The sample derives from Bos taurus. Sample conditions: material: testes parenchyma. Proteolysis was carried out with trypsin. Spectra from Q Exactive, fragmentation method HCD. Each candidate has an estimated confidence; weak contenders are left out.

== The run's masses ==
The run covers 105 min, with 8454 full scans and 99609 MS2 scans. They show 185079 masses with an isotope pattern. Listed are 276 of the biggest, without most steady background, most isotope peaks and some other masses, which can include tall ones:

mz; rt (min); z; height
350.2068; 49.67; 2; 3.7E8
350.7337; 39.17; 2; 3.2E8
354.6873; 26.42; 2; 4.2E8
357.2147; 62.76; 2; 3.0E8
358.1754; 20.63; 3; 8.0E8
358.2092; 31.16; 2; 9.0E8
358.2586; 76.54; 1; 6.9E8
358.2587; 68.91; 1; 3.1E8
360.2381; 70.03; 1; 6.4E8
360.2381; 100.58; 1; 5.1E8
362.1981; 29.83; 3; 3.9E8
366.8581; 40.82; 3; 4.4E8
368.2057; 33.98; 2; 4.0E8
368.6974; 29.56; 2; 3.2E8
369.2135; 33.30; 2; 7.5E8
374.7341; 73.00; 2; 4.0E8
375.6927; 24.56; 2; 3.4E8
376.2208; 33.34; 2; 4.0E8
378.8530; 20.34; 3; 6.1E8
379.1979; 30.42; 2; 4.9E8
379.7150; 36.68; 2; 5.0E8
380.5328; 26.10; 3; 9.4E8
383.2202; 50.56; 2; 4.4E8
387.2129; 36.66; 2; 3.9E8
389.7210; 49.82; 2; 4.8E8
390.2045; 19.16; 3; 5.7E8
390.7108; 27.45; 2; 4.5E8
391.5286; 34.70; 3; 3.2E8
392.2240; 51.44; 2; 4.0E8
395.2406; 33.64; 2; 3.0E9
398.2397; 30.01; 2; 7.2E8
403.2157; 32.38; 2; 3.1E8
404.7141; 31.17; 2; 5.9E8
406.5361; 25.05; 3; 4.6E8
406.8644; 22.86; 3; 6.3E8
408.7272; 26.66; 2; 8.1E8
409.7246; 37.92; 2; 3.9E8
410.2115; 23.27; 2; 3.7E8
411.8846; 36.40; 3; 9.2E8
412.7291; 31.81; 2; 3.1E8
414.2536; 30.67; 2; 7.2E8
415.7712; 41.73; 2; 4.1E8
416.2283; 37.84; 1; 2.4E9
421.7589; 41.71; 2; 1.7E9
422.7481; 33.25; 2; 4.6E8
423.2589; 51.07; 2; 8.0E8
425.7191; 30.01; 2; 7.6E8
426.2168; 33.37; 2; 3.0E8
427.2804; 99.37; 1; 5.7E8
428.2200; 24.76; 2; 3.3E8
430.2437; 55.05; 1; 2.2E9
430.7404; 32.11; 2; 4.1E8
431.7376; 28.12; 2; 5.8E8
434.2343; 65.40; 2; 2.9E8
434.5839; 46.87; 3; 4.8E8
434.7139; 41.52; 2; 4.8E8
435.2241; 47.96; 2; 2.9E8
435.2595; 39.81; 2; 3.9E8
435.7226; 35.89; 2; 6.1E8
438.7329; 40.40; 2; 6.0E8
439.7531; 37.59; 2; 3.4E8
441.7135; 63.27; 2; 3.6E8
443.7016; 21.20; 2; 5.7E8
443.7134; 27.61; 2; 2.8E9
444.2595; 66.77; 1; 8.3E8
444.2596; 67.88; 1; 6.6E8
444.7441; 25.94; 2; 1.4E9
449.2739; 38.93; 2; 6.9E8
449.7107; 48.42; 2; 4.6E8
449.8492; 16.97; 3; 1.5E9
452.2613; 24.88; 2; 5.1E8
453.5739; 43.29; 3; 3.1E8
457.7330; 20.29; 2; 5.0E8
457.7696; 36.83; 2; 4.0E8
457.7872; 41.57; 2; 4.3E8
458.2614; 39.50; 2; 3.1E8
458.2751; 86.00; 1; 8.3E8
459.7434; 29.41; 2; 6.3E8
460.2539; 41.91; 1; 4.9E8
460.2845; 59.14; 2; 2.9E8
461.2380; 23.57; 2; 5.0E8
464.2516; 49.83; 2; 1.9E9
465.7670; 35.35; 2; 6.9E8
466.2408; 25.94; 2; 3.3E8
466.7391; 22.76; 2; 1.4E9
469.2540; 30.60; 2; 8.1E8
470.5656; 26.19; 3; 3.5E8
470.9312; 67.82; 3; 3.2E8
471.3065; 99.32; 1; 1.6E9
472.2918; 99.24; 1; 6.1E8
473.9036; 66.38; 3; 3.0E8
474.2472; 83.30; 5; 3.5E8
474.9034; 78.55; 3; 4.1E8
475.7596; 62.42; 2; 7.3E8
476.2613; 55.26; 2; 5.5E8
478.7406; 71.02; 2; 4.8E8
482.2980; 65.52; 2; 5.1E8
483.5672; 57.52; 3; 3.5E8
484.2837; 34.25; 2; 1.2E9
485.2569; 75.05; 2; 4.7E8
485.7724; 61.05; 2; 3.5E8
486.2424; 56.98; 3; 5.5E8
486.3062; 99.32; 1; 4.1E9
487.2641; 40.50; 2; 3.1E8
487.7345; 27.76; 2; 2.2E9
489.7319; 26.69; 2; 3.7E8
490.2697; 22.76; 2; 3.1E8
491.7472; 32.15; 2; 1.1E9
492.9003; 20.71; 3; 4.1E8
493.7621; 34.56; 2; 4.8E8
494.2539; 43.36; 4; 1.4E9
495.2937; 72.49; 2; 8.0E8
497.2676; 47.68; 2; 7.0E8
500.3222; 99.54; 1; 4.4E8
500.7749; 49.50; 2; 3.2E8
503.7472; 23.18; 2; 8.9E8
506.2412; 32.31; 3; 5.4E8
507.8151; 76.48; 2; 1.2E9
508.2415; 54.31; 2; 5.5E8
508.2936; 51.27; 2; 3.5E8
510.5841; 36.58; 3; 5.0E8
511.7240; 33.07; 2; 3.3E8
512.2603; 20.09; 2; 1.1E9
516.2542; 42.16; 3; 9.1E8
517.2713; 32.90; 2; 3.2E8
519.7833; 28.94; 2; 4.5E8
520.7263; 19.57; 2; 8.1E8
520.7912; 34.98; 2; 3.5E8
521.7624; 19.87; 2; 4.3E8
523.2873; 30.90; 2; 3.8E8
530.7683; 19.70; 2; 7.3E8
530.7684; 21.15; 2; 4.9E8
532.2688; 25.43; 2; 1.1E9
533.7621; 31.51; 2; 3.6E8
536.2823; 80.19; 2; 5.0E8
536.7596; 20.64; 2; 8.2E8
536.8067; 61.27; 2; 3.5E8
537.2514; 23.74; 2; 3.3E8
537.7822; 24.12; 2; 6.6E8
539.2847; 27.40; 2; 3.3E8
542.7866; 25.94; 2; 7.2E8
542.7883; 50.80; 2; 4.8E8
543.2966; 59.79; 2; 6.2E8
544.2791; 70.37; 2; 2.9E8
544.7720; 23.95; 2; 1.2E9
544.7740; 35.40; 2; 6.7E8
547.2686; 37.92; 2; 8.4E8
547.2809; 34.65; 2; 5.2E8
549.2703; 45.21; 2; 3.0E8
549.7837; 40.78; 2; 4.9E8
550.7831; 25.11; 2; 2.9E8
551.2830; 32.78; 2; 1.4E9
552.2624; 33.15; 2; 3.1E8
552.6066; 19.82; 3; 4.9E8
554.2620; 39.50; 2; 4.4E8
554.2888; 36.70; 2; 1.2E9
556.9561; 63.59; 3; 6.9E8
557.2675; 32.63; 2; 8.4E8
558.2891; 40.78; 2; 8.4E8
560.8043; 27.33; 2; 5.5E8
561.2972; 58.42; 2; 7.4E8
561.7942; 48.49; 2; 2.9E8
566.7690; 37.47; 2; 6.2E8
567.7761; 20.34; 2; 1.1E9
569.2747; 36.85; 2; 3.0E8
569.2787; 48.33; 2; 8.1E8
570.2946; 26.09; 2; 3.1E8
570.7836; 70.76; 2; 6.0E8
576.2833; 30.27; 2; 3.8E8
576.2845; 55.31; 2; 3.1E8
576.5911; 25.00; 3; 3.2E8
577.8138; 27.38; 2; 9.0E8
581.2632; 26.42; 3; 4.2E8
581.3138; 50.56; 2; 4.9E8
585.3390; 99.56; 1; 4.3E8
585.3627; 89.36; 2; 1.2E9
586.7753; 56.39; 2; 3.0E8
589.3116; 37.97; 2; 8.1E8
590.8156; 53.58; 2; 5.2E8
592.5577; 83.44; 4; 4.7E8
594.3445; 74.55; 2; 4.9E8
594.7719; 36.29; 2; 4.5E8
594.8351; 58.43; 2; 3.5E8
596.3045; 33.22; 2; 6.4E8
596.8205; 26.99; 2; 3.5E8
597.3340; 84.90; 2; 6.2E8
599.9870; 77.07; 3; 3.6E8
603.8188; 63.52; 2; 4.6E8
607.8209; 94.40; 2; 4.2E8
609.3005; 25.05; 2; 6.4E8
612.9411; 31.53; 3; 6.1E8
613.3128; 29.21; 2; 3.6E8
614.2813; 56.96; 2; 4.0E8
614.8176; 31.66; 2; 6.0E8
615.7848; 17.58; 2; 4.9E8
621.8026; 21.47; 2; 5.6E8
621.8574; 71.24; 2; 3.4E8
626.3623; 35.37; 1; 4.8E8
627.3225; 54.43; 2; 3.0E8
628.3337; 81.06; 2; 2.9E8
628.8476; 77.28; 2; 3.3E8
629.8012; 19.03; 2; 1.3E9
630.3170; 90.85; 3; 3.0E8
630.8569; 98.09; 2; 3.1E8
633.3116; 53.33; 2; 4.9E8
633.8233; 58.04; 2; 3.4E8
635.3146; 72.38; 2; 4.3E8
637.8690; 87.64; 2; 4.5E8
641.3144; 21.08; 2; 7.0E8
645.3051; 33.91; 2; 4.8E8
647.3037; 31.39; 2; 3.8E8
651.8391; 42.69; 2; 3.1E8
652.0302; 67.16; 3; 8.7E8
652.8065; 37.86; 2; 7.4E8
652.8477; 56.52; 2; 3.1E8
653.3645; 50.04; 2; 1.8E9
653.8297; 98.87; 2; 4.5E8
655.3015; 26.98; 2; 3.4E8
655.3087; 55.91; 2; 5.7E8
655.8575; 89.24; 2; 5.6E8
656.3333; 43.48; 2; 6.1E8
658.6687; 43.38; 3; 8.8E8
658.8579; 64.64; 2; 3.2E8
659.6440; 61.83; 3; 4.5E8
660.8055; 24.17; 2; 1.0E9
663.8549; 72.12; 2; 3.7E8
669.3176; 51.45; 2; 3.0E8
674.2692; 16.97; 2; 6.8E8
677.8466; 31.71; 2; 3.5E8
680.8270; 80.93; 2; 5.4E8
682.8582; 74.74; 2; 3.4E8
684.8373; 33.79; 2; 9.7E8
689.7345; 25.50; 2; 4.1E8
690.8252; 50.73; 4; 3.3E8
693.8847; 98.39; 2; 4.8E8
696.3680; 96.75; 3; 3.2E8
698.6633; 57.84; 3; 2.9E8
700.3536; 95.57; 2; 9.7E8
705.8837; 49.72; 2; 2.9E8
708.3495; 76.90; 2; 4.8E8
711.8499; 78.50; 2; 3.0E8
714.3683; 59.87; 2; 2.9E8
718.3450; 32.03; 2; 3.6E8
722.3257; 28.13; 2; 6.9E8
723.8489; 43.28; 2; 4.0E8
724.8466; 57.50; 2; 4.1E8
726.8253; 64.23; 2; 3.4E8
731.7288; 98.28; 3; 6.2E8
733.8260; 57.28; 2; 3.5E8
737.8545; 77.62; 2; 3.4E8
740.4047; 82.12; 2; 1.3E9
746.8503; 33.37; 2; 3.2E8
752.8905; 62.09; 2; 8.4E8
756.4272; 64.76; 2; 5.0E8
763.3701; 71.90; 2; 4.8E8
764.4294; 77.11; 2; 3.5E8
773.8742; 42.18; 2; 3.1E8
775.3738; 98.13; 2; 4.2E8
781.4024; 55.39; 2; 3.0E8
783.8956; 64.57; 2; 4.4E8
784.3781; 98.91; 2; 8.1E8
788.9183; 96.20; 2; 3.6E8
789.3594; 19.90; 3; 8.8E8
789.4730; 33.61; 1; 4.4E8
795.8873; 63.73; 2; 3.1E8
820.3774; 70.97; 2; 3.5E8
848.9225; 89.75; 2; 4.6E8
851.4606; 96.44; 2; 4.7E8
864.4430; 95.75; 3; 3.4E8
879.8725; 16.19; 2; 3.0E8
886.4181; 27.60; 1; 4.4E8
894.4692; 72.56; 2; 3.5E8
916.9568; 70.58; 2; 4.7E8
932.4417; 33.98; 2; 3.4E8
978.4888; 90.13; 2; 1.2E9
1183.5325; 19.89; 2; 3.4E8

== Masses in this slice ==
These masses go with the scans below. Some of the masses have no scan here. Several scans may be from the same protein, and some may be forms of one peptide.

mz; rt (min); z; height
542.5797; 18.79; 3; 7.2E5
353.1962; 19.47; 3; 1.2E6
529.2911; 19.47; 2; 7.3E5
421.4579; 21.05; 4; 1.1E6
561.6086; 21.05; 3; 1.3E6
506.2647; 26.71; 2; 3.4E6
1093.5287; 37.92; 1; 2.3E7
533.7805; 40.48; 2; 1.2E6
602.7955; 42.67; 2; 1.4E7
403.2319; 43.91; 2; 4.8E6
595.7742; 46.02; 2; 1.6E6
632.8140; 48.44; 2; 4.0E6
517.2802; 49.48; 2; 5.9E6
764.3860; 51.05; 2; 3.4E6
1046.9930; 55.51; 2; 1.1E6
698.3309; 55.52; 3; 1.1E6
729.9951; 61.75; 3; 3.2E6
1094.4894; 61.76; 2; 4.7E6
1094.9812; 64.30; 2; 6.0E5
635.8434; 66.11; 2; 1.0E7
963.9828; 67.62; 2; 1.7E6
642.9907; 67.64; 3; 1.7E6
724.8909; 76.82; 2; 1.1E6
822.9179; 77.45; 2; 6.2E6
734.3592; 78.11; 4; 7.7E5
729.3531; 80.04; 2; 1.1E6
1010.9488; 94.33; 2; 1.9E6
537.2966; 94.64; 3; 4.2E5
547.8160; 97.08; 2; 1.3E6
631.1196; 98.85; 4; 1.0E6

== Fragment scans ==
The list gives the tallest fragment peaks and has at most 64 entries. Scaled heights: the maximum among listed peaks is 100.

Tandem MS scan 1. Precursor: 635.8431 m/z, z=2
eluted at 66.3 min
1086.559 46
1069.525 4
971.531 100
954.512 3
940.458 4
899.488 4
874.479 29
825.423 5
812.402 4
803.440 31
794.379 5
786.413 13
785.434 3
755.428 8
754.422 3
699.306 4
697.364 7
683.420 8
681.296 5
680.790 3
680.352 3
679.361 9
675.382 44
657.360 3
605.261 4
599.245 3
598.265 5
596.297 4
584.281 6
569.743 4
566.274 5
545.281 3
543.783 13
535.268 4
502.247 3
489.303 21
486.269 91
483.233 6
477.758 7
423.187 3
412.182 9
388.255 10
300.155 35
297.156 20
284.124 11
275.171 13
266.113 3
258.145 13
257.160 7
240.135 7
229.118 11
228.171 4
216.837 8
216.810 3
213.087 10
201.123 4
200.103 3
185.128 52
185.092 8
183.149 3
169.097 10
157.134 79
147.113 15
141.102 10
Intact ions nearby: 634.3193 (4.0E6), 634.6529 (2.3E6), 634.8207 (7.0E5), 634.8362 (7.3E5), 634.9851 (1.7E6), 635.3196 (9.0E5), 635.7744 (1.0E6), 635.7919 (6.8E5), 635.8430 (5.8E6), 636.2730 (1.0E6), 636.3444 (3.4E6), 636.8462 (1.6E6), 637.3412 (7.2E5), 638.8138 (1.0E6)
Fragment matches: y1 +K 147.113 | y2 +Q 275.171 | y3 +I 388.255 | y4 +T 489.303 | y5 +W 675.382 | y6 +Q 803.440 | y7 +A 874.479 | y8 +P 971.531 | y8++ 486.269 | y9 +D 1086.559 | y9++ 543.783 | b2 +AL 185.128 | b3 +D 300.155 | y2-H2O 257.160 | y2-NH3 258.145 | y6-H2O 785.434 | y6-NH3 786.413 | y8-NH3 954.512 | y8-NH3++ 477.758 | y9-NH3 1069.525 | y9-NH3++ 535.268 | a2 157.134 | int PA-CO 141.102 | int PA 169.097 | int DP-CO 185.092 | int AQ 200.103 | int LD-CO 201.123 | int DP 213.087 | int LD 229.118 | int DPA 284.124 | int PAQ 297.156 | int DPAQ 412.182 | int PAQW 483.233 | int PAQWT 584.281 | int PAQWTI 697.364
Peptide candidates:
#1 ALDPAQWTIQK | 99%
Source protein: Amine oxidase [copper-containing] 3 (AOC3, Q9TTK6) (or a close relative)

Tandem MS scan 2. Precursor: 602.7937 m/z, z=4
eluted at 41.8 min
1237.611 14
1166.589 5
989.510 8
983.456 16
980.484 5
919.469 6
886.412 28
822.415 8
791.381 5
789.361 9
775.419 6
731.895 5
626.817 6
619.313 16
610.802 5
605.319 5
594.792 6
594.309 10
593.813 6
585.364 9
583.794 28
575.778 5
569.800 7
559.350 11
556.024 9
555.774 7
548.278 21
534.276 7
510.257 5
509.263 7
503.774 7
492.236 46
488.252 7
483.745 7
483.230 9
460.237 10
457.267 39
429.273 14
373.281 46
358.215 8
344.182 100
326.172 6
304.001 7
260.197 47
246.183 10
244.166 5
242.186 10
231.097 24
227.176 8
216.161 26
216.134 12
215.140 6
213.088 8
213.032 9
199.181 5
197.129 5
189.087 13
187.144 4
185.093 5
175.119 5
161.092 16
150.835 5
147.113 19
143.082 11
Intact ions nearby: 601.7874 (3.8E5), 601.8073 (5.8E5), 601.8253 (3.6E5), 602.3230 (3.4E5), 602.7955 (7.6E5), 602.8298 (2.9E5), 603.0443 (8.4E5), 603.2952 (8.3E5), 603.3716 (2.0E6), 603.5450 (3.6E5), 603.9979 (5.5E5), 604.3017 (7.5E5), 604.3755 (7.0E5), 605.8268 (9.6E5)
Fragment matches: y1 +K 147.113 | y2 +V 246.183 | y7 789.361 | y8 +P 886.412 | y9 +P 983.456 | y9++ 492.236 | y20++++ 555.774 | b2 +ST 189.087 | y8-CH4SO 822.415 | y9-CH4SO 919.469 | y9-CH4SO++ 460.237 | y9-H2O++ 483.230 | a2 161.092 | y20++++ isotope 556.024
Peptide candidates:
#1 STPDLLRDQQEAAPPGSM(ox)DHVK | 90%
Source protein: Cingulin (CGN, F1MYN2)

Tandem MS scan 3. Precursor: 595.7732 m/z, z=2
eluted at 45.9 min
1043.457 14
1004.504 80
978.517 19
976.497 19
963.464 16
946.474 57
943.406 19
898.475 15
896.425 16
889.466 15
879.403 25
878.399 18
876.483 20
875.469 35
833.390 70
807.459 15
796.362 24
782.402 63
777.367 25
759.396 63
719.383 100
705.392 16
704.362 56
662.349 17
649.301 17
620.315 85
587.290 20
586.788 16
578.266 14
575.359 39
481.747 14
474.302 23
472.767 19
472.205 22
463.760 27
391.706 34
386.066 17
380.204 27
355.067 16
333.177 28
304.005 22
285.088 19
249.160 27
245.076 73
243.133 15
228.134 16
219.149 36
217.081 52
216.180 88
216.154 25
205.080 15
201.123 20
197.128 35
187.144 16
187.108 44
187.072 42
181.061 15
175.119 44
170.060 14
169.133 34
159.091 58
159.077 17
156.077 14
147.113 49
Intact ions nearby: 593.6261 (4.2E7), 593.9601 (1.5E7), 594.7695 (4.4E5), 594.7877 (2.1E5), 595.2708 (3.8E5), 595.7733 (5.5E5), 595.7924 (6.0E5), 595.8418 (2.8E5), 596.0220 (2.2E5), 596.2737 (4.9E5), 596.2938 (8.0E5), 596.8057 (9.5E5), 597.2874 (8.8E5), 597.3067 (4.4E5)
Fragment matches: y1 +K 147.113 | y3 +GE 333.177 | y7 833.390 | y8 +L 946.474 | b2 +DE 245.076 | a2 217.081
Peptide candidates:
#1 DELEEELGEK | 90%
Source protein: Cingulin (CGN, F1MYN2)

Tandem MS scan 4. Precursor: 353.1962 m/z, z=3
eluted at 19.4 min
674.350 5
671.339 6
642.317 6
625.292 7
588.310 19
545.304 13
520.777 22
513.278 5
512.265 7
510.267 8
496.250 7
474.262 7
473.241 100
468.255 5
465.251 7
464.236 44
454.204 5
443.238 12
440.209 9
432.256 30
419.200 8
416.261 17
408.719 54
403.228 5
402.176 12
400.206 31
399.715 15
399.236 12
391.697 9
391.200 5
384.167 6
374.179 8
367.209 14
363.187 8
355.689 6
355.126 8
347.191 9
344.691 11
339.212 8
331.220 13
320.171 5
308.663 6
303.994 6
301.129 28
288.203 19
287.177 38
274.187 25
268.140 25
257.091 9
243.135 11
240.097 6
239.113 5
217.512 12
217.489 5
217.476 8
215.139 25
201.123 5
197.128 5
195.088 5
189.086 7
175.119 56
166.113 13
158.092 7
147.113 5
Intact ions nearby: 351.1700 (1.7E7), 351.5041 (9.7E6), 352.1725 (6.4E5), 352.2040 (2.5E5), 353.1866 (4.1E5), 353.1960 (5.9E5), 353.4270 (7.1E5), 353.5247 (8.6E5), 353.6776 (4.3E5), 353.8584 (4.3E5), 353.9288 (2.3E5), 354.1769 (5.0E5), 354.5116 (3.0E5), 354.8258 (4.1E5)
Fragment matches: y1 +R 175.119 | y2 +L 288.203 | y3 +Q 416.261 | y4 +E 545.304 | y5 +E 674.350 | b4 513.278 | b5 +E 642.317 | y1-NH3 158.092 | y3-NH3 399.236 | b2-NH3 268.140 | b3-NH3 367.209 | b4-NH3 496.250 | b5-NH3 625.292 | precursor-H2O+++ 347.191
Peptide candidates:
#1 QRVEEQLR | 99%
Source protein: Cingulin (CGN, F1MYN2)

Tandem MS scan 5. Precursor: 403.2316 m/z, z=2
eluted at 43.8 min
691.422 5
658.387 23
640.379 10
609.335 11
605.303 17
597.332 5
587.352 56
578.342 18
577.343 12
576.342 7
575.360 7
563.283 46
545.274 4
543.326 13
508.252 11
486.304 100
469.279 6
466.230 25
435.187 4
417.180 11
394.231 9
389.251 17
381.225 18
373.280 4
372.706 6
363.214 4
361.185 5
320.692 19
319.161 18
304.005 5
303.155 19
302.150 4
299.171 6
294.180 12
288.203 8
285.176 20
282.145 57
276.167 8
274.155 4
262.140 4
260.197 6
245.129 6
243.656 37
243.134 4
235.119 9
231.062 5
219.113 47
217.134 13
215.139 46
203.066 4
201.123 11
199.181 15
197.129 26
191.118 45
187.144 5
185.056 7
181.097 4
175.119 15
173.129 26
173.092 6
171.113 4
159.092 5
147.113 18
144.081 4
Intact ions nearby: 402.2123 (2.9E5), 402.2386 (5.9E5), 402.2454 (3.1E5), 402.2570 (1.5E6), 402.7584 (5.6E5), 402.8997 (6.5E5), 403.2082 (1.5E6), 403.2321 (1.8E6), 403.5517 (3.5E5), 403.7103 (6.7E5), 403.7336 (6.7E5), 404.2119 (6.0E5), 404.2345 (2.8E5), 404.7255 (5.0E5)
Fragment matches: y1 +R 175.119 | y2 +T 276.167 | y3 +L 389.251 | y4 +P 486.304 | y4++ 243.656 | y5 +T 587.352 | y5++ 294.180 | y6 +A 658.387 | b2 +FA 219.113 | y4-NH3 469.279 | y5-H2O++ 285.176 | y6-H2O 640.379 | y6-H2O++ 320.692 | b3-H2O 302.150 | a2 191.118 | precursor-H2O++ 394.231 | int AT 173.092 | int LT-CO 187.144 | int LT-H2O 197.129 | int LT 215.139
Peptide candidates:
#1 FATPLTR | 99%
Source protein: Amine oxidase [copper-containing] 3 (AOC3, Q9TTK6) (or a close relative)

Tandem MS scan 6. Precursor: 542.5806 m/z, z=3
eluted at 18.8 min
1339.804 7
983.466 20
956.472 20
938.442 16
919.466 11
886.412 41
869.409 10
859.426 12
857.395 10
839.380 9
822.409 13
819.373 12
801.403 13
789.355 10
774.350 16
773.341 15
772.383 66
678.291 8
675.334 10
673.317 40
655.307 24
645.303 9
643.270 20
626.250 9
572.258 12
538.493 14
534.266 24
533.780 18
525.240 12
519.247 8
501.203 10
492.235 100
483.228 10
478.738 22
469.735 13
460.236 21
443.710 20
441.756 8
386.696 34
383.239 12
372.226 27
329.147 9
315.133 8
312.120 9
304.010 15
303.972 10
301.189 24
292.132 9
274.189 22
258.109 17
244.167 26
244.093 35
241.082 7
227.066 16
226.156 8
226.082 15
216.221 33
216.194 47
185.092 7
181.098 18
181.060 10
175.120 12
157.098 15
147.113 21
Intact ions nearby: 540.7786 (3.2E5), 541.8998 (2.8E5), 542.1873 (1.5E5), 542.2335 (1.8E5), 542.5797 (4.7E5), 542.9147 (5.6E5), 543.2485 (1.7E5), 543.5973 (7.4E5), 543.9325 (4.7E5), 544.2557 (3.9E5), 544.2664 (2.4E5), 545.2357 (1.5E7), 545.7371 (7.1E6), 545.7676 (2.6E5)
Compared with scan 2, this peptide measures about 782.43 Da lighter. Shared peaks include scan 2's y1, y7, y8, y9 and y9++.
Fragment matches: y1 +K 147.113 | y3 +HV 383.239 | y5 +M(ox)D 645.303 | y7 +GS 789.355 | y8 +P 886.412 | y8++ 443.710 | y9 +P 983.466 | y9++ 492.235 | b2 +DQ 244.093 | b4 +QE 501.203 | b6 +AA 643.270 | y8-CH4SO 822.409 | y9-CH4SO 919.466 | y9-CH4SO++ 460.236 | y9-H2O++ 483.228 | y10-NH3++ 519.247 | b2-H2O 226.082 | b2-NH3 227.066 | b6-NH3 626.250 | b8-H2O 819.373 | int QEA 329.147
Peptide candidates:
#1 DQQEAAPPGSM(ox)DHVK | 99%
Source protein: Cingulin (CGN, F1MYN2)

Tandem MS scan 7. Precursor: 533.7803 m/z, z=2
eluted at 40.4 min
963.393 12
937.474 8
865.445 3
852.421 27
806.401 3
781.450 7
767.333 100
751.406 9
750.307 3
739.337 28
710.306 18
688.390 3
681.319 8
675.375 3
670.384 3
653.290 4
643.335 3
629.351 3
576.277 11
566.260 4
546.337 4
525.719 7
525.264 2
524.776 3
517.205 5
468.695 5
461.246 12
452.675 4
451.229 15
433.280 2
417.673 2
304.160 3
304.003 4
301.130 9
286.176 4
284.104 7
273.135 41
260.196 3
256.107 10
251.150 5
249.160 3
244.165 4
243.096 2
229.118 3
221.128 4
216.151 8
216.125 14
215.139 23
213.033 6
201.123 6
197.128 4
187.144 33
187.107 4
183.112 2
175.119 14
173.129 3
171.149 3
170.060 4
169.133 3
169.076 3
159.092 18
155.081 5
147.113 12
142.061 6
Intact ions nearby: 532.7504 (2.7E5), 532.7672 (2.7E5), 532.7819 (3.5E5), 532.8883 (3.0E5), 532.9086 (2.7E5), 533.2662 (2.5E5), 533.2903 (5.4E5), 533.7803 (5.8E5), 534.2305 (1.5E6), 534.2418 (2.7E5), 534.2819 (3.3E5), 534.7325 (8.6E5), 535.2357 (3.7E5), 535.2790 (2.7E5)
Fragment matches: y1 +R 175.119 | y2 +E 304.160 | y6 739.337 | y7 +L 852.421 | b2 +TI 215.139 | b2-H2O 197.128 | a2 187.144 | precursor-H2O++ 524.776 | precursor-NH3++ 525.264
Peptide candidates:
#1 TILQSGYER | 90%
Source protein: Stimulated by retinoic acid gene 6 protein-like (LOC507550, A0AAA9SNB4)
Another precursor seems to contribute: NWGGSDFER/2 at m/z 534.23, with b2 301.130 | y3 451.229 | y4 566.260 | y5 653.290 | y6 710.306 | y7 767.333

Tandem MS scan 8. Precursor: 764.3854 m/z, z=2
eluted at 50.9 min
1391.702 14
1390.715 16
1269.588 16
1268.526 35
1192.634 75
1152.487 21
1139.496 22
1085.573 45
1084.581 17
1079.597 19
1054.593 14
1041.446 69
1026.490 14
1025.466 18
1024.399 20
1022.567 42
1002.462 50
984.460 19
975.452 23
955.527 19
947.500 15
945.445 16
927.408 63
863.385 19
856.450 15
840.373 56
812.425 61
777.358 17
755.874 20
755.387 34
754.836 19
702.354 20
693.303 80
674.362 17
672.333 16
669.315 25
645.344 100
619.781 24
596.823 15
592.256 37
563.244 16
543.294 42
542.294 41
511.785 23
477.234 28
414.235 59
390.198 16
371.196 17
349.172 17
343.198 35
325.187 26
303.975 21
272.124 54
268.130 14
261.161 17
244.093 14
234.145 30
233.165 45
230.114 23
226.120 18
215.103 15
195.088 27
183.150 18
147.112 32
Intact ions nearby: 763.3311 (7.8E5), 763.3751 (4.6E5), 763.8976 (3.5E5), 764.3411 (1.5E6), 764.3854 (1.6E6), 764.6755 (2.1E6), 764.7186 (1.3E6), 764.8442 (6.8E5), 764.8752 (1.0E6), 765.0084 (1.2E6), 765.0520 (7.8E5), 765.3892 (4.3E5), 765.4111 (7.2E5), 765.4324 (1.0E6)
Fragment matches: no assignments
Peptide candidates: no peptide assigned

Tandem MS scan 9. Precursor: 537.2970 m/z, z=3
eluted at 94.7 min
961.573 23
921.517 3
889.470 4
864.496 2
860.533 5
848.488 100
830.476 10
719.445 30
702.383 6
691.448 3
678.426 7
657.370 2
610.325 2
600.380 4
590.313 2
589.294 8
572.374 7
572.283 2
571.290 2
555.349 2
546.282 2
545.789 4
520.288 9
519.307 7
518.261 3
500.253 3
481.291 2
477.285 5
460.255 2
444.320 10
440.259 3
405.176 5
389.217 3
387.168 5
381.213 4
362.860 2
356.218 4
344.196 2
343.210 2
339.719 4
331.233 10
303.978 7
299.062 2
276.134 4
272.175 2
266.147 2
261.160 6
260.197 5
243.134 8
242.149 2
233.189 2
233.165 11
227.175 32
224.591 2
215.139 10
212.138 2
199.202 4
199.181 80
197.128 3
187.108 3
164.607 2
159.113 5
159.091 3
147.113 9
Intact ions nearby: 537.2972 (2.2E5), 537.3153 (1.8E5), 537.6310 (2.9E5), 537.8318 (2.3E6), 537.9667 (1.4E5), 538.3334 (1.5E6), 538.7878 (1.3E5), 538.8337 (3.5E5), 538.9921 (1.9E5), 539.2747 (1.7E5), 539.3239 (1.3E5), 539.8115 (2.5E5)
Fragment matches: y1 +K 147.113 | y3 +LA 331.233 | y4 +I 444.320 | y6 +PH 678.426 | y6++ 339.719 | y8 +AD 864.496 | y9 +G 921.517 | b2 +FL 261.160 | y10-NH3++ 545.789 | a2 233.165 | imm W 159.091
Peptide candidates:
#1 FLLEWGADPHILAK | 90%
Source protein: Regulatory factor X associated ankyrin containing protein (RFXANK, E1B9I7)
Another precursor seems to contribute: LLEFQLALK/2 at m/z 537.83, with b2 227.175 | y2 260.197 | b3 356.218 | y5 572.374 | y6 719.445 | y7 848.488 | y8 961.573

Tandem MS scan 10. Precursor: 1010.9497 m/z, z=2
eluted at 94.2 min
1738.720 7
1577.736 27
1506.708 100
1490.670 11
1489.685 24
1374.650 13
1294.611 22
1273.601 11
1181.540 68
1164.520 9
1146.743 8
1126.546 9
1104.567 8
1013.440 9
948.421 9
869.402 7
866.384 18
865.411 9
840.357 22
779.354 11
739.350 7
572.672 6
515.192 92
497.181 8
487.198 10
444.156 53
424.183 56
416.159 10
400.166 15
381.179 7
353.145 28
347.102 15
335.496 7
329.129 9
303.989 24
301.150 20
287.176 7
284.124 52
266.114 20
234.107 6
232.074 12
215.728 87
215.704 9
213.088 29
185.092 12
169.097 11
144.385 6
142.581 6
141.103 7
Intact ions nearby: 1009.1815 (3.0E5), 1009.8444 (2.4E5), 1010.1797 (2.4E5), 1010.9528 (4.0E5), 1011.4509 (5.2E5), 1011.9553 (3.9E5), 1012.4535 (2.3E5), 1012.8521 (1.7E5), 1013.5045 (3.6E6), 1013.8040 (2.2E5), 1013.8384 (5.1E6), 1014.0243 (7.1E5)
Fragment matches: y2 +TN 234.107 | y3 +F 381.179 | y7 779.354 | y8 +S 866.384 | y9 +F 1013.440 | y11 +PA 1181.540 | y12 +L 1294.611 | y14 +PD 1506.708 | y15 +A 1577.736 | y16++ +C(cam) 869.402 | b2 +DP 213.088 | b3 +A 284.124 | b4 +C(cam) 444.156 | b5 +A 515.192 | b8 +PDL 840.357 | y11-NH3 1164.520 | y14-NH3 1489.685 | b3-H2O 266.114 | b5-H2O 497.181 | a2 185.092 | a4 416.159 | a5 487.198 | int PA-CO 141.103 | int PA 169.097 | int AC(cam) 232.074 | int PAC(cam) 329.129 | int PAC(cam)A 400.166
Peptide candidates:
#1 DPAC(cam)APDLPAFSHGGFFTN | 99%
Source protein: Amine oxidase [copper-containing] 3 (AOC3, Q9TTK6)

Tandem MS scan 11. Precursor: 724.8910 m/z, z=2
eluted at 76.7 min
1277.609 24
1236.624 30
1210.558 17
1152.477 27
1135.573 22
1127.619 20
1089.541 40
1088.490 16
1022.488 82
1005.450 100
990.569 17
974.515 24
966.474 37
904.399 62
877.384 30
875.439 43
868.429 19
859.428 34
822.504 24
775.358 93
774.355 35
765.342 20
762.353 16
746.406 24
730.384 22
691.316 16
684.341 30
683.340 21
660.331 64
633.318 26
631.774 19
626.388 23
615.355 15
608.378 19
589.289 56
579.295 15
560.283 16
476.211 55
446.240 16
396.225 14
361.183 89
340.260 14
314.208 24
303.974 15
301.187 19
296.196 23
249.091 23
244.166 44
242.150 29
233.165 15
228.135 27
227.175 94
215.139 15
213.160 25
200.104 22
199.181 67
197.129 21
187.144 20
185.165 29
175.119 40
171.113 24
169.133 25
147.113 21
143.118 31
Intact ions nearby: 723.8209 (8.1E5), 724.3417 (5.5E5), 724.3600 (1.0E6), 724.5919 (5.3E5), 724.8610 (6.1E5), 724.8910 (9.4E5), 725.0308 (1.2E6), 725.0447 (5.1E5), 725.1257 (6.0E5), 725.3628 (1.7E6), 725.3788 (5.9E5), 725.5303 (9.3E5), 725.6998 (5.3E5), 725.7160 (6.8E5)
Fragment matches: y1 +R 175.119 | y5 615.355 | y6 +D 730.384 | y7 +E 859.428 | y8 +Y 1022.488 | y9 +I 1135.573 | y10 +T 1236.624 | b2 +VL 213.160 | b3 +T 314.208 | b3-H2O 296.196 | a2 185.165
Peptide candidates:
#1 VLTIYEDVNNLR | 99%
Source protein: CD244 molecule (CD244, A0A3Q1MLQ3)
Another precursor seems to contribute: ILLQGTPVAQM(ox)TEDAIDGER/3 at m/z 725.03, with b2 227.175 | b3 340.260 | y3 361.183 | y4 476.211 | b6 626.388 | y6 660.331 | y7 775.358 | b8 822.504 | y8 904.399 | y9 1005.450 | y10 1152.477

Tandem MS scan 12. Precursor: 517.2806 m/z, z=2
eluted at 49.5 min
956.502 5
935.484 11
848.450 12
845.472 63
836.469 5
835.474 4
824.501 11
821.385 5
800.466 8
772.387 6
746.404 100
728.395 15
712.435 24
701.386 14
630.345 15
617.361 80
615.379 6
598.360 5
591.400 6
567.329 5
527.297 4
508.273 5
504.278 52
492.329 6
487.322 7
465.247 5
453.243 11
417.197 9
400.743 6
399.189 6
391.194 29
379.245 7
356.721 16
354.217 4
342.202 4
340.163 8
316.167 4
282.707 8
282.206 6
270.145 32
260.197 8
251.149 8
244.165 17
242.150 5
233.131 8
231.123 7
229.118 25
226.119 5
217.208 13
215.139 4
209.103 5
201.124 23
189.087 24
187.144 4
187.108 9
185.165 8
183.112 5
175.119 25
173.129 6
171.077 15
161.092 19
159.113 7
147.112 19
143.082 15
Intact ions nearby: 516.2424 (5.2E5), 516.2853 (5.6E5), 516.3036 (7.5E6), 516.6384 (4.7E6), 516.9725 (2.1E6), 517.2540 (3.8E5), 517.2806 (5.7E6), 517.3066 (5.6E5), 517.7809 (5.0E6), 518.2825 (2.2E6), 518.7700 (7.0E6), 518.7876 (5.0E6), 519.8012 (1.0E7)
Fragment matches: y1 +R 175.119 | y3 +TD 391.194 | y4 +L 504.278 | y5 +L 617.361 | y6 +E 746.404 | y7 +V 845.472 | b2 +ST 189.087 | b4 +VE 417.197 | y6-H2O 728.395 | y8-NH3++ 465.247 | b2-H2O 171.077 | b3-H2O 270.145 | b4-H2O 399.189 | a2 161.092 | precursor-H2O++ 508.273 | int TV-CO 173.129 | int TV-H2O 183.112 | int LT-CO 187.144 | int TV 201.124 | int LT 215.139 | int VE 229.118 | int VEL 342.202
Peptide candidates:
#1 STVELLTDR | 99%
Source protein: Cingulin (CGN, F1MYN2)
Another precursor seems to contribute: LKHLVDEPQNLIK/3 at m/z 516.30, with y1 147.112 | y2 260.197 | b3 379.245 | y4 487.322 | b4 492.329 | b5 591.400 | y5 615.379 | y6 712.435 | y8 956.502

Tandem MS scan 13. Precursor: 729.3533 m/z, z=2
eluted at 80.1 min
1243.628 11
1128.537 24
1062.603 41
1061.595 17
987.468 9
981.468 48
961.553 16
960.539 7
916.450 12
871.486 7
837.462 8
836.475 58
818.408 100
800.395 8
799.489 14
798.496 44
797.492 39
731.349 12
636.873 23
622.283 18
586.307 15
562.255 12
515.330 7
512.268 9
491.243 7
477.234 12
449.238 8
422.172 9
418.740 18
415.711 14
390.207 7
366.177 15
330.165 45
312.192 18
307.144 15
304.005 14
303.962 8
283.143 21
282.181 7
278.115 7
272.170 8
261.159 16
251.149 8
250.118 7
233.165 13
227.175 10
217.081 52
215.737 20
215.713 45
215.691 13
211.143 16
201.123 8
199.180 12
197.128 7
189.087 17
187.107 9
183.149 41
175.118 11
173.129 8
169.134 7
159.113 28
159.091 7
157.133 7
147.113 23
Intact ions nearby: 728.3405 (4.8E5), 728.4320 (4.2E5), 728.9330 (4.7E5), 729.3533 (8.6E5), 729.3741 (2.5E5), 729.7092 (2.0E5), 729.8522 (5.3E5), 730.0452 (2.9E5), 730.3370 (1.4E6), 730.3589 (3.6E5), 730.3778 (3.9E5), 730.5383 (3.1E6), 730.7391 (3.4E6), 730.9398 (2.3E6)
Fragment matches: y1 +K 147.113 | y2 +C(cam) 307.144 | y3 +D 422.172 | y5 +SL 622.283 | y7 +PV 818.408 | y8 +Y 981.468 | y8++ 491.243 | y9 +F 1128.537 | b2 +SE 217.081 | b3 +L 330.165 | b4 +F 477.234 | y7-H2O 800.395 | a2 189.087 | a4 449.238 | int PVSLD 512.268
Peptide candidates:
#1 SELFYPVSLDC(cam)K | 99%
Source protein: DNA-directed RNA polymerase II subunit GRINL1A (POLR2M, Q17QE3)

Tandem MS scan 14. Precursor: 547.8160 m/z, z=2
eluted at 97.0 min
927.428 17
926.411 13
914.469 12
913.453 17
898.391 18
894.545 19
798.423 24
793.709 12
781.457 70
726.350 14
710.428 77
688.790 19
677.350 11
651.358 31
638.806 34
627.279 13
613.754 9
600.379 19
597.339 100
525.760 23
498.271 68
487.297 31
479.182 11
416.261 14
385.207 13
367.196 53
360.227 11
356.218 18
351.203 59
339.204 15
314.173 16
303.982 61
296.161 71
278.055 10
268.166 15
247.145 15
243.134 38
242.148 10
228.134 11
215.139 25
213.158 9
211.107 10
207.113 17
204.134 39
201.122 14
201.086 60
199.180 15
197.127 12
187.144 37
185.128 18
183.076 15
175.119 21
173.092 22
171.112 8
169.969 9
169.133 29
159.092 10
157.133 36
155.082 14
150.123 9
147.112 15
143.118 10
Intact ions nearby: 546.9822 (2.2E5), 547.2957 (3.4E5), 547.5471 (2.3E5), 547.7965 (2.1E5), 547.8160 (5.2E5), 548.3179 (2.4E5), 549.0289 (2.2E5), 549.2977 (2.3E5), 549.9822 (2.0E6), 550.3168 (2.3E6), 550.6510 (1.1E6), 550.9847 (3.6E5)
Fragment matches: y1 +K 147.112 | y2 +G 204.134 | y3 +F 351.203 | y4 +F 498.271 | y5 +V 597.339 | y6 +I 710.428 | y7 +A 781.457 | y8 +L 894.545 | b2 +EA 201.086 | b3 +L 314.173 | b4 +A 385.207 | b2-H2O 183.076 | b3-H2O 296.161 | b4-H2O 367.196 | a2 173.092 | int AL-CO 157.133 | int AL 185.128 | int IV 213.158 | int VF 247.145 | int IVF 360.227
Peptide candidates:
#1 EALAIVFFGK | 99%
Source protein: a variant or close relative of Amine oxidase [copper-containing] 3 (AOC3, Q9TTK6)

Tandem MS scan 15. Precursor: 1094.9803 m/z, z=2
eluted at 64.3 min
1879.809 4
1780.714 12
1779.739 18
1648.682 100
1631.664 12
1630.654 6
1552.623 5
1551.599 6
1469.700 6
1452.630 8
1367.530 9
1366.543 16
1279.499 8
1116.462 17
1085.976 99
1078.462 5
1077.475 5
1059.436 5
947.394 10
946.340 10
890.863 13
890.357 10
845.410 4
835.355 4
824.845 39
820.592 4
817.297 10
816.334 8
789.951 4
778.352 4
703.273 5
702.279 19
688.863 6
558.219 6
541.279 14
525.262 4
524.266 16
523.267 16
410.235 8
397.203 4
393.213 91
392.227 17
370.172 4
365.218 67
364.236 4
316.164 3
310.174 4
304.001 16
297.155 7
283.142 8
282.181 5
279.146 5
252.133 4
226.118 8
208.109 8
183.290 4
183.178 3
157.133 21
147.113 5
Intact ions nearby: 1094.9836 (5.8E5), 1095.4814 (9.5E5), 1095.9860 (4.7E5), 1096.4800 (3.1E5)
Fragment matches: no assignments
Peptide candidates: no confident match

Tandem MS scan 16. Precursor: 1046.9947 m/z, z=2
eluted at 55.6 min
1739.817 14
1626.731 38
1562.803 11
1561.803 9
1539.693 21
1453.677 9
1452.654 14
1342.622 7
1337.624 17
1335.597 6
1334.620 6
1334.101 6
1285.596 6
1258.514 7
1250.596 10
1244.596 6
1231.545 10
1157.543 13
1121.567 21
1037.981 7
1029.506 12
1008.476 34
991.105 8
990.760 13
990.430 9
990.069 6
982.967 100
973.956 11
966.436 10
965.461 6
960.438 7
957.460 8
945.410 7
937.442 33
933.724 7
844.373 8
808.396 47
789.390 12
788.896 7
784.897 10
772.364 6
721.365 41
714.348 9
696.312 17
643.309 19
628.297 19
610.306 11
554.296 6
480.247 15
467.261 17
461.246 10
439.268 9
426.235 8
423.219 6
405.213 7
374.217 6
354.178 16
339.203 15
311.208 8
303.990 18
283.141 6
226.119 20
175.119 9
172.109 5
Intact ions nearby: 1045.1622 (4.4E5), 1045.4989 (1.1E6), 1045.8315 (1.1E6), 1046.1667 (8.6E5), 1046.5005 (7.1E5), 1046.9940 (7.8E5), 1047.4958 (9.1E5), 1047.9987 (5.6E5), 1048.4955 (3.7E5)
Fragment matches: y1 +R 175.119 | y3 +QA 374.217 | y4 +S 461.246 | y6 +PY 721.365 | y7 +S 808.396 | y8 +E 937.442 | y9 +A 1008.476 | y10 +L 1121.567 | y11 +E 1250.596 | y12 +S 1337.624 | y13 +D 1452.654 | y14 +S 1539.693 | y15 +S 1626.731 | y16 +L 1739.817 | y19++ +PGA 982.967 | b3 +GAP 226.119 | b4 +G 283.141 | b5 +A 354.178 | b6 +L 467.261 | b7 +S 554.296 | b14 1285.596 | y19-H2O++ 973.956 | a6 439.268 | precursor-H2O++ 1037.981 | int PGAL 339.203 | int PGALS 426.235
Peptide candidates:
#1 GAPGALSSDSELAESPYSQAR | 99%
Source protein: Cingulin (CGN, F1MYN2)

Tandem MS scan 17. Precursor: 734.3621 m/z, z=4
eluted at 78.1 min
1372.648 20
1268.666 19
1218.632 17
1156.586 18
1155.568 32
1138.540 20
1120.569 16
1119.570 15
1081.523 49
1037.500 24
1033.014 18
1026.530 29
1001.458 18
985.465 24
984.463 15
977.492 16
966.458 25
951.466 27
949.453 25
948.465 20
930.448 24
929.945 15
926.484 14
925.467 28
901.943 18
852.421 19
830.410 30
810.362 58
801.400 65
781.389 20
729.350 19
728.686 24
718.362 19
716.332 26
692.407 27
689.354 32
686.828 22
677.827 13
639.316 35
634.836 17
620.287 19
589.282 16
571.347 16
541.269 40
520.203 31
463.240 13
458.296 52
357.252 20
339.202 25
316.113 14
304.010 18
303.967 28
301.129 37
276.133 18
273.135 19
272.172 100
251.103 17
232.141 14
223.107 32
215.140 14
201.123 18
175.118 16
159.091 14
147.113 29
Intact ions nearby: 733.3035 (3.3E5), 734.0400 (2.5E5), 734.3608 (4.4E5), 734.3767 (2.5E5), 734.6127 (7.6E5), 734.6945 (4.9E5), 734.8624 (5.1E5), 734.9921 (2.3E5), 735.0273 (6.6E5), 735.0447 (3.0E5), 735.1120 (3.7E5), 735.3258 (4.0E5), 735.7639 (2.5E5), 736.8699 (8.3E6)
Fragment matches: y1 +K 147.113 | y4 +PTI 458.296 | y6 +PH 692.407 | y9 +GYN 1026.530 | y10 +E 1155.568 | y11 +I 1268.666 | y11++ 634.836 | y16++ 929.945 | b5 571.347 | b7 +DD 801.400 | b8 +F 948.465 | y10-NH3 1138.540 | y17-NH3++ 985.465 | b3-H2O 339.202 | b8-H2O 930.448 | int AED 316.113 | int EDFQ 520.203
Peptide candidates:
#1 KVETIDDFQAEDFQIEGYNPHPTIK | 90%
Source protein: Thymidylate synthase (A0ABI0NL44)

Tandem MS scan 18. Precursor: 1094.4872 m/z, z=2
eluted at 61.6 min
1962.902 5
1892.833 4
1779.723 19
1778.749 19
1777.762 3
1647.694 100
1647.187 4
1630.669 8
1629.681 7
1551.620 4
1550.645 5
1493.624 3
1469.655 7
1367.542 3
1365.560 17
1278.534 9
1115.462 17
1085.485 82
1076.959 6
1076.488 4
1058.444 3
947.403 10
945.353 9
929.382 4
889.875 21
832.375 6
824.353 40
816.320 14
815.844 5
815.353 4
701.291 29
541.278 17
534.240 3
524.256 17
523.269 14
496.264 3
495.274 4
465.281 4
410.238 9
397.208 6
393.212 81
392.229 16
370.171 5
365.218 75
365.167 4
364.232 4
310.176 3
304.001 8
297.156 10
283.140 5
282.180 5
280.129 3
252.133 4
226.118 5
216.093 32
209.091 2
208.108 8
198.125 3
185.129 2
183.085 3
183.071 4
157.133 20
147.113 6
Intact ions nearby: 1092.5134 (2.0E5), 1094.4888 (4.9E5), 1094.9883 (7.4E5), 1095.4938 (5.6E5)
Fragment matches: y1 +K 147.113 | y2 +Y 310.176 | y3 +S 397.208 | y6 +GSC(cam) 701.291 | y7 +D 816.320 | y8 +E 945.353 | y9 +L 1058.444 | y10 +G 1115.462 | y11 +Y 1278.534 | y12 +S 1365.560 | y13 +Q 1493.624 | y14 +G 1550.645 | y15 +P 1647.694 | y15++ 824.353 | y16 +M 1778.749 | y16++ 889.875 | b2 +QP 226.118 | b3 +A 297.156 | b4 +I 410.238 | b5 +M 541.278 | y15-H2O 1629.681 | y15-NH3 1630.669 | y15-H2O++ 815.353 | y15-NH3++ 815.844 | b2-H2O 208.108 | b2-NH3 209.091 | b3-NH3 280.129 | b4-H2O 392.229 | b4-NH3 393.212 | b5-H2O 523.269 | b5-NH3 524.256 | b14-H2O 1469.655 | a2 198.125 | precursor-H2O++ 1085.485 | int AI-CO 157.133 | int AI 185.129 | int PAI 282.180 | int PGQ 283.140 | int PGQS 370.171
Peptide candidates:
#1 QPAIMPGQSYGLEDGSC(cam)SYK | 99%
Source protein: Heterogeneous nuclear ribonucleoprotein L (HNRNPL, A0AAA9T365)

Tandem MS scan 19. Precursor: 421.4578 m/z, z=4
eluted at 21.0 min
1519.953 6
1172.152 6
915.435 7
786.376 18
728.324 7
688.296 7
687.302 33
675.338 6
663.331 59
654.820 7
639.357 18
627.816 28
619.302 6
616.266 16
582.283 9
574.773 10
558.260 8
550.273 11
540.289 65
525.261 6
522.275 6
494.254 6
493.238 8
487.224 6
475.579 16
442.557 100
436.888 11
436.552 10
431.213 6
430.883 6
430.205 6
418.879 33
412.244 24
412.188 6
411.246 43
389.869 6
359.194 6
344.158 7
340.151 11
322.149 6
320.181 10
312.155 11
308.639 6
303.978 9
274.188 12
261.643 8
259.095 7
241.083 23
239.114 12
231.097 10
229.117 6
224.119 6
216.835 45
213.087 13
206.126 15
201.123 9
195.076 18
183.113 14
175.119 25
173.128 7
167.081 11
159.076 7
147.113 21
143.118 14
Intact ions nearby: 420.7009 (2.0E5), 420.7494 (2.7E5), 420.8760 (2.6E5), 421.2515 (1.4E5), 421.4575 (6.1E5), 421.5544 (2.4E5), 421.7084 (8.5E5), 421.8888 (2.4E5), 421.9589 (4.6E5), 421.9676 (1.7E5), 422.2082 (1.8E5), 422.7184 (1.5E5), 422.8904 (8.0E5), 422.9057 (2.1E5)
Fragment matches: y1 +R 175.119 | y2 +V 274.188 | y3 +H 411.246 | y3++ 206.126 | y4 +E 540.289 | y5 +V 639.357 | y5++ 320.181 | y9+++ 389.869 | y10++ +S 627.816 | y10+++ 418.879 | y11++ +A 663.331 | y11+++ 442.557 | y12+++ +V 475.579 | b2 +EE 259.095 | y4-H2O 522.275 | y4-H2O++ 261.643 | y10-NH3++ 619.302 | y11-NH3++ 654.820 | b2-H2O 241.083 | b3-H2O 340.151 | a2 231.097 | int AS 159.076 | int EV-CO 201.123 | int EV 229.117 | int ASRD 430.205 | int SRDQ 487.224
Peptide candidates:
#1 EEVASRDQEVEHVR | 99%
Source protein: Cingulin (CGN, F1MYN2)

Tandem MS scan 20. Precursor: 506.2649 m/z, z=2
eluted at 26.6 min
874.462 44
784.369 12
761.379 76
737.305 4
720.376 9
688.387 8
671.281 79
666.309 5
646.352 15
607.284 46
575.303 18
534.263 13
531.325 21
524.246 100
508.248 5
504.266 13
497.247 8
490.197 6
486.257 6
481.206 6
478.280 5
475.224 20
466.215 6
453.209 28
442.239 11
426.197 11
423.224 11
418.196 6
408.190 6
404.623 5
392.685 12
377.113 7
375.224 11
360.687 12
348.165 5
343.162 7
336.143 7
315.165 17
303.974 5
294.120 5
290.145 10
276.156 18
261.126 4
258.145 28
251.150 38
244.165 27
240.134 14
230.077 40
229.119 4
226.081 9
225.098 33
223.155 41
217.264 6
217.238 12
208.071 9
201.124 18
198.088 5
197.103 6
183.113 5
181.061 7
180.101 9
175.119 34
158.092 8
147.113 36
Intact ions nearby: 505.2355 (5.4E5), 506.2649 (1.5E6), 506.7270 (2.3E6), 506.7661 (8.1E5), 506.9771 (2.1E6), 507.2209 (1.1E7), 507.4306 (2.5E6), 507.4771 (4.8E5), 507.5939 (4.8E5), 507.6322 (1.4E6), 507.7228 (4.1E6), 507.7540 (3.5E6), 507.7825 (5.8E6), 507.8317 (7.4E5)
Fragment matches: y1 +R 175.119 | y5 531.325 | y6 +D 646.352 | y7 +D 761.379 | y8 +L 874.462 | b2 +HL 251.150 | b4 +DD 481.206 | y1-NH3 158.092 | y6-NH3++ 315.165 | a2 223.155 | a4 453.209
Peptide candidates:
#1 HLDDITAAR | 99%
Source protein: DNA-directed RNA polymerase II subunit GRINL1A (POLR2M, Q17QE3)

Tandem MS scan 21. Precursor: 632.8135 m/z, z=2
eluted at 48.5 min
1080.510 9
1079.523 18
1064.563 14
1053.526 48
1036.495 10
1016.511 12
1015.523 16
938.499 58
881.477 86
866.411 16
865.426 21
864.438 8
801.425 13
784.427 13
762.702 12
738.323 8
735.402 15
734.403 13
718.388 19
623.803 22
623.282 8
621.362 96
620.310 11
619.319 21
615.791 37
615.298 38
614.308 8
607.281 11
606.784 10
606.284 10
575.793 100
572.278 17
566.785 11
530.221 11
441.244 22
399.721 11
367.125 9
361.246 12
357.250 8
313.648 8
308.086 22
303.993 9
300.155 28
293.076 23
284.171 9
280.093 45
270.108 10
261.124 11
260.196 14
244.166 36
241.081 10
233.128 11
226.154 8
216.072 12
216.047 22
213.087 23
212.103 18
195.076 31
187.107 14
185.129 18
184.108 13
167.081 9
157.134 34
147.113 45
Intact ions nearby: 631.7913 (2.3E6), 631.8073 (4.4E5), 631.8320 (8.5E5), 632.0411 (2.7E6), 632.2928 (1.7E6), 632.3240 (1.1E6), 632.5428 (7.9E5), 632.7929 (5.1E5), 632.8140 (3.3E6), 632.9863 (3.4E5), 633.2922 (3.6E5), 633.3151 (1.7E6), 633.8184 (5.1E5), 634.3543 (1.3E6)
Fragment matches: y1 +K 147.113 | y2 +L 260.196 | y3 +T 361.246 | y5 +PY 621.362 | y6 +Y 784.427 | y7 +P 881.477 | y7++ 441.244 | y8 +G 938.499 | y9 +N(deam) 1053.526 | y10++ +P 575.793 | b2 +NP 212.103 | y9-NH3 1036.495 | y10-H2O++ 566.785 | b2-NH3 195.076 | b4-NH3 367.125 | a2 184.108 | int PN(deam) 213.087 | int PY-CO 233.128 | int PY 261.124 | int PN(deam)G 270.108 | int PN(deam)GPY 530.221
Peptide candidates:
#1 NPN(deam)GPYPYTLK | 99%
Source protein: Heterogeneous nuclear ribonucleoprotein L (HNRNPL, A0AAA9T365)

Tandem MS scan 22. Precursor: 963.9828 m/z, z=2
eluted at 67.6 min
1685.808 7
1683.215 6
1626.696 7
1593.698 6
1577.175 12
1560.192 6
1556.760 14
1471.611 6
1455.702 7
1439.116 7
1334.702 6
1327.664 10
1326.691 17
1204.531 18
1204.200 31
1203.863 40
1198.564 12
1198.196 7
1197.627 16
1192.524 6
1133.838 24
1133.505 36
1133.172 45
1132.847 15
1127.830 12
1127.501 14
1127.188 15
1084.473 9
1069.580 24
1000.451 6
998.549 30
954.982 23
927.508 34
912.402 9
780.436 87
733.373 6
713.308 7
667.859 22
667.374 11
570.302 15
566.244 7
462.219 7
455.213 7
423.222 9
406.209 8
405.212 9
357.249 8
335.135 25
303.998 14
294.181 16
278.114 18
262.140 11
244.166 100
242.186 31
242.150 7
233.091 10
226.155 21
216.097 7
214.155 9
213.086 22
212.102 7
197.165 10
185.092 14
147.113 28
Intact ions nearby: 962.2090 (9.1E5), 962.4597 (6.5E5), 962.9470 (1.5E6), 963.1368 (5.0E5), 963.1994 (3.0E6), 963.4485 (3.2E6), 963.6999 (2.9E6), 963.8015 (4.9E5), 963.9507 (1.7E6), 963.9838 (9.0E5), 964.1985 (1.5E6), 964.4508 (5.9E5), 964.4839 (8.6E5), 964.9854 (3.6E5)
Fragment matches: y6 570.302 | y8 +PL 780.436 | y9 +F 927.508 | y10 +A 998.549 | y11 +A 1069.580 | y12 +Q 1197.627 | y13 +E 1326.691 | y14 +E 1455.702 | y15 +T 1556.760 | y16 +E 1685.808 | b2 +QL 242.150 | b9 1000.451 | b4-NH3 455.213 | b6-NH3 713.308 | b8-NH3 912.402 | a2 214.155 | precursor-H2O++ 954.982 | int GGP 212.102
Peptide candidates:
#1 QLETEEQAAFPLGGPSPR | 99%
Source protein: a variant or close relative of Amine oxidase [copper-containing] 3 (AOC3, Q9TTK6)

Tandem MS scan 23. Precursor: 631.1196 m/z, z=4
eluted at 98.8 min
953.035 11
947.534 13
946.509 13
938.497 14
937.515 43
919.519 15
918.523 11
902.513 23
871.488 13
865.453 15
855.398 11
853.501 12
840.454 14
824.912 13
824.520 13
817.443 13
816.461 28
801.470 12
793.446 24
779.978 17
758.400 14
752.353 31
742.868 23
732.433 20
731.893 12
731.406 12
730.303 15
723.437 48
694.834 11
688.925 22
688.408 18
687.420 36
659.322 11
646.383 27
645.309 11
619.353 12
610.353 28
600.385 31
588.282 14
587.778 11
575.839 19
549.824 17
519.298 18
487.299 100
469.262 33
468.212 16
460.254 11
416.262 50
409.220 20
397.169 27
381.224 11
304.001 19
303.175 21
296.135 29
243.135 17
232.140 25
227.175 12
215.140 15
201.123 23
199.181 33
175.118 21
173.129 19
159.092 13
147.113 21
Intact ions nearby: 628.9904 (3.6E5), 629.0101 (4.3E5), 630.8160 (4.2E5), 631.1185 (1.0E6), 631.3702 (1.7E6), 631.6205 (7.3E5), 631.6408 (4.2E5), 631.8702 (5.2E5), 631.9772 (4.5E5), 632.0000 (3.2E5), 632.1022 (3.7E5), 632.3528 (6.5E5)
Fragment matches: y1 +R 175.118 | y2 +Q 303.175 | y3 +L 416.262 | y4 +A 487.299 | y5 +L 600.385 | y6 +S 687.420 | y7 +E 816.461 | b2 +LL 227.175 | b7 824.520 | b10++ +PTQ 575.839 | b12++ +LL 688.925 | b13++ +S 732.433 | b15++ +IE 853.501 | y15-H2O++ 840.454 | b13-H2O++ 723.437 | b14-H2O++ 779.978 | b17-NH3++ 953.035 | a2 199.181
Peptide candidates:
#1 LLPLHHLPTQLLSIEESLALQR | 99%
Source protein: DNA-directed RNA polymerase II subunit GRINL1A (POLR2M, Q17QE3)
Another precursor seems to contribute: VNFHFILFNNVDGHLYELDGR/4 at m/z 630.57, with y2 232.140 | y4 460.254 | b5 645.309 | y6 752.353 | b6 758.400 | b7 871.488

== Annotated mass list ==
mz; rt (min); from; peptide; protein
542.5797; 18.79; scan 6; DQQEAAPPGSM(ox)DHVK; CGN
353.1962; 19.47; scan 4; QRVEEQLR; CGN
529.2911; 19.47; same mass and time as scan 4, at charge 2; QRVEEQLR; CGN
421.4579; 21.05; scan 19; EEVASRDQEVEHVR; CGN
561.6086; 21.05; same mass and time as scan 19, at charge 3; EEVASRDQEVEHVR; CGN
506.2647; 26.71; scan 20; HLDDITAAR; POLR2M
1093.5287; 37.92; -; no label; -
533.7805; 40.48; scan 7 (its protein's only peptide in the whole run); TILQSGYER; Stimulated by retinoic acid gene 6 protein-like (A0AAA9SNB4) (rests on one peptide)
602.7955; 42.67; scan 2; STPDLLRDQQEAAPPGSM(ox)DHVK; CGN
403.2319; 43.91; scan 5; FATPLTR; AOC3 (or a close relative)
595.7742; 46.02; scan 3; DELEEELGEK; CGN
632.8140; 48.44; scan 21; NPN(deam)GPYPYTLK; HNRNPL
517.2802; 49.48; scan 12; STVELLTDR; CGN
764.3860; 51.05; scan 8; no label; -
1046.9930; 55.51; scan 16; GAPGALSSDSELAESPYSQAR; CGN
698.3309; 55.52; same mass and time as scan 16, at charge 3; GAPGALSSDSELAESPYSQAR; CGN
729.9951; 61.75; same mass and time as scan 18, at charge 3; QPAIMPGQSYGLEDGSC(cam)SYK; HNRNPL
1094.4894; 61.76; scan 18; QPAIMPGQSYGLEDGSC(cam)SYK; HNRNPL
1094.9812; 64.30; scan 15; no label; -
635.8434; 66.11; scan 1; ALDPAQWTIQK; AOC3 (or a close relative)
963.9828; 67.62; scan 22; QLETEEQAAFPLGGPSPR; a variant or close relative of AOC3
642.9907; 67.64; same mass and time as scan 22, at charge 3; QLETEEQAAFPLGGPSPR; a variant or close relative of AOC3
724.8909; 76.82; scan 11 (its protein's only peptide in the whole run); VLTIYEDVNNLR; CD244 (rests on one peptide)
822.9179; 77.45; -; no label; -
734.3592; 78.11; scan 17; KVETIDDFQAEDFQIEGYNPHPTIK; Thymidylate synthase (A0ABI0NL44)
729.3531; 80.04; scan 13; SELFYPVSLDC(cam)K; POLR2M
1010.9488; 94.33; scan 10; DPAC(cam)APDLPAFSHGGFFTN; AOC3
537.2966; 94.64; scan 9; FLLEWGADPHILAK; RFXANK
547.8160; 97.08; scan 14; EALAIVFFGK; a variant or close relative of AOC3
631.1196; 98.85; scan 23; LLPLHHLPTQLLSIEESLALQR; POLR2M

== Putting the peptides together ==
- Scans 1, 5, 10, 14 and 22: 5 peptides of Amine oxidase [copper-containing] 3 (AOC3, Q9TTK6) or of its close relatives.
- Scans 2, 3, 4, 6, 12, 16 and 19: 7 peptides of Cingulin (CGN, F1MYN2). These scans cover residues 104-124, 305-326, 493-500, 515-528, 606-615 and 989-997 of its 1209 residues.
- Scans 13, 20 and 23: 3 peptides of DNA-directed RNA polymerase II subunit GRINL1A (POLR2M, Q17QE3). These scans cover residues 72-83 and 285-315 of its 370 residues.
- Scans 18 and 21: 2 peptides of Heterogeneous nuclear ribonucleoprotein L (HNRNPL, A0AAA9T365). These scans cover residues 492-511 and 605-615 of its 625 residues.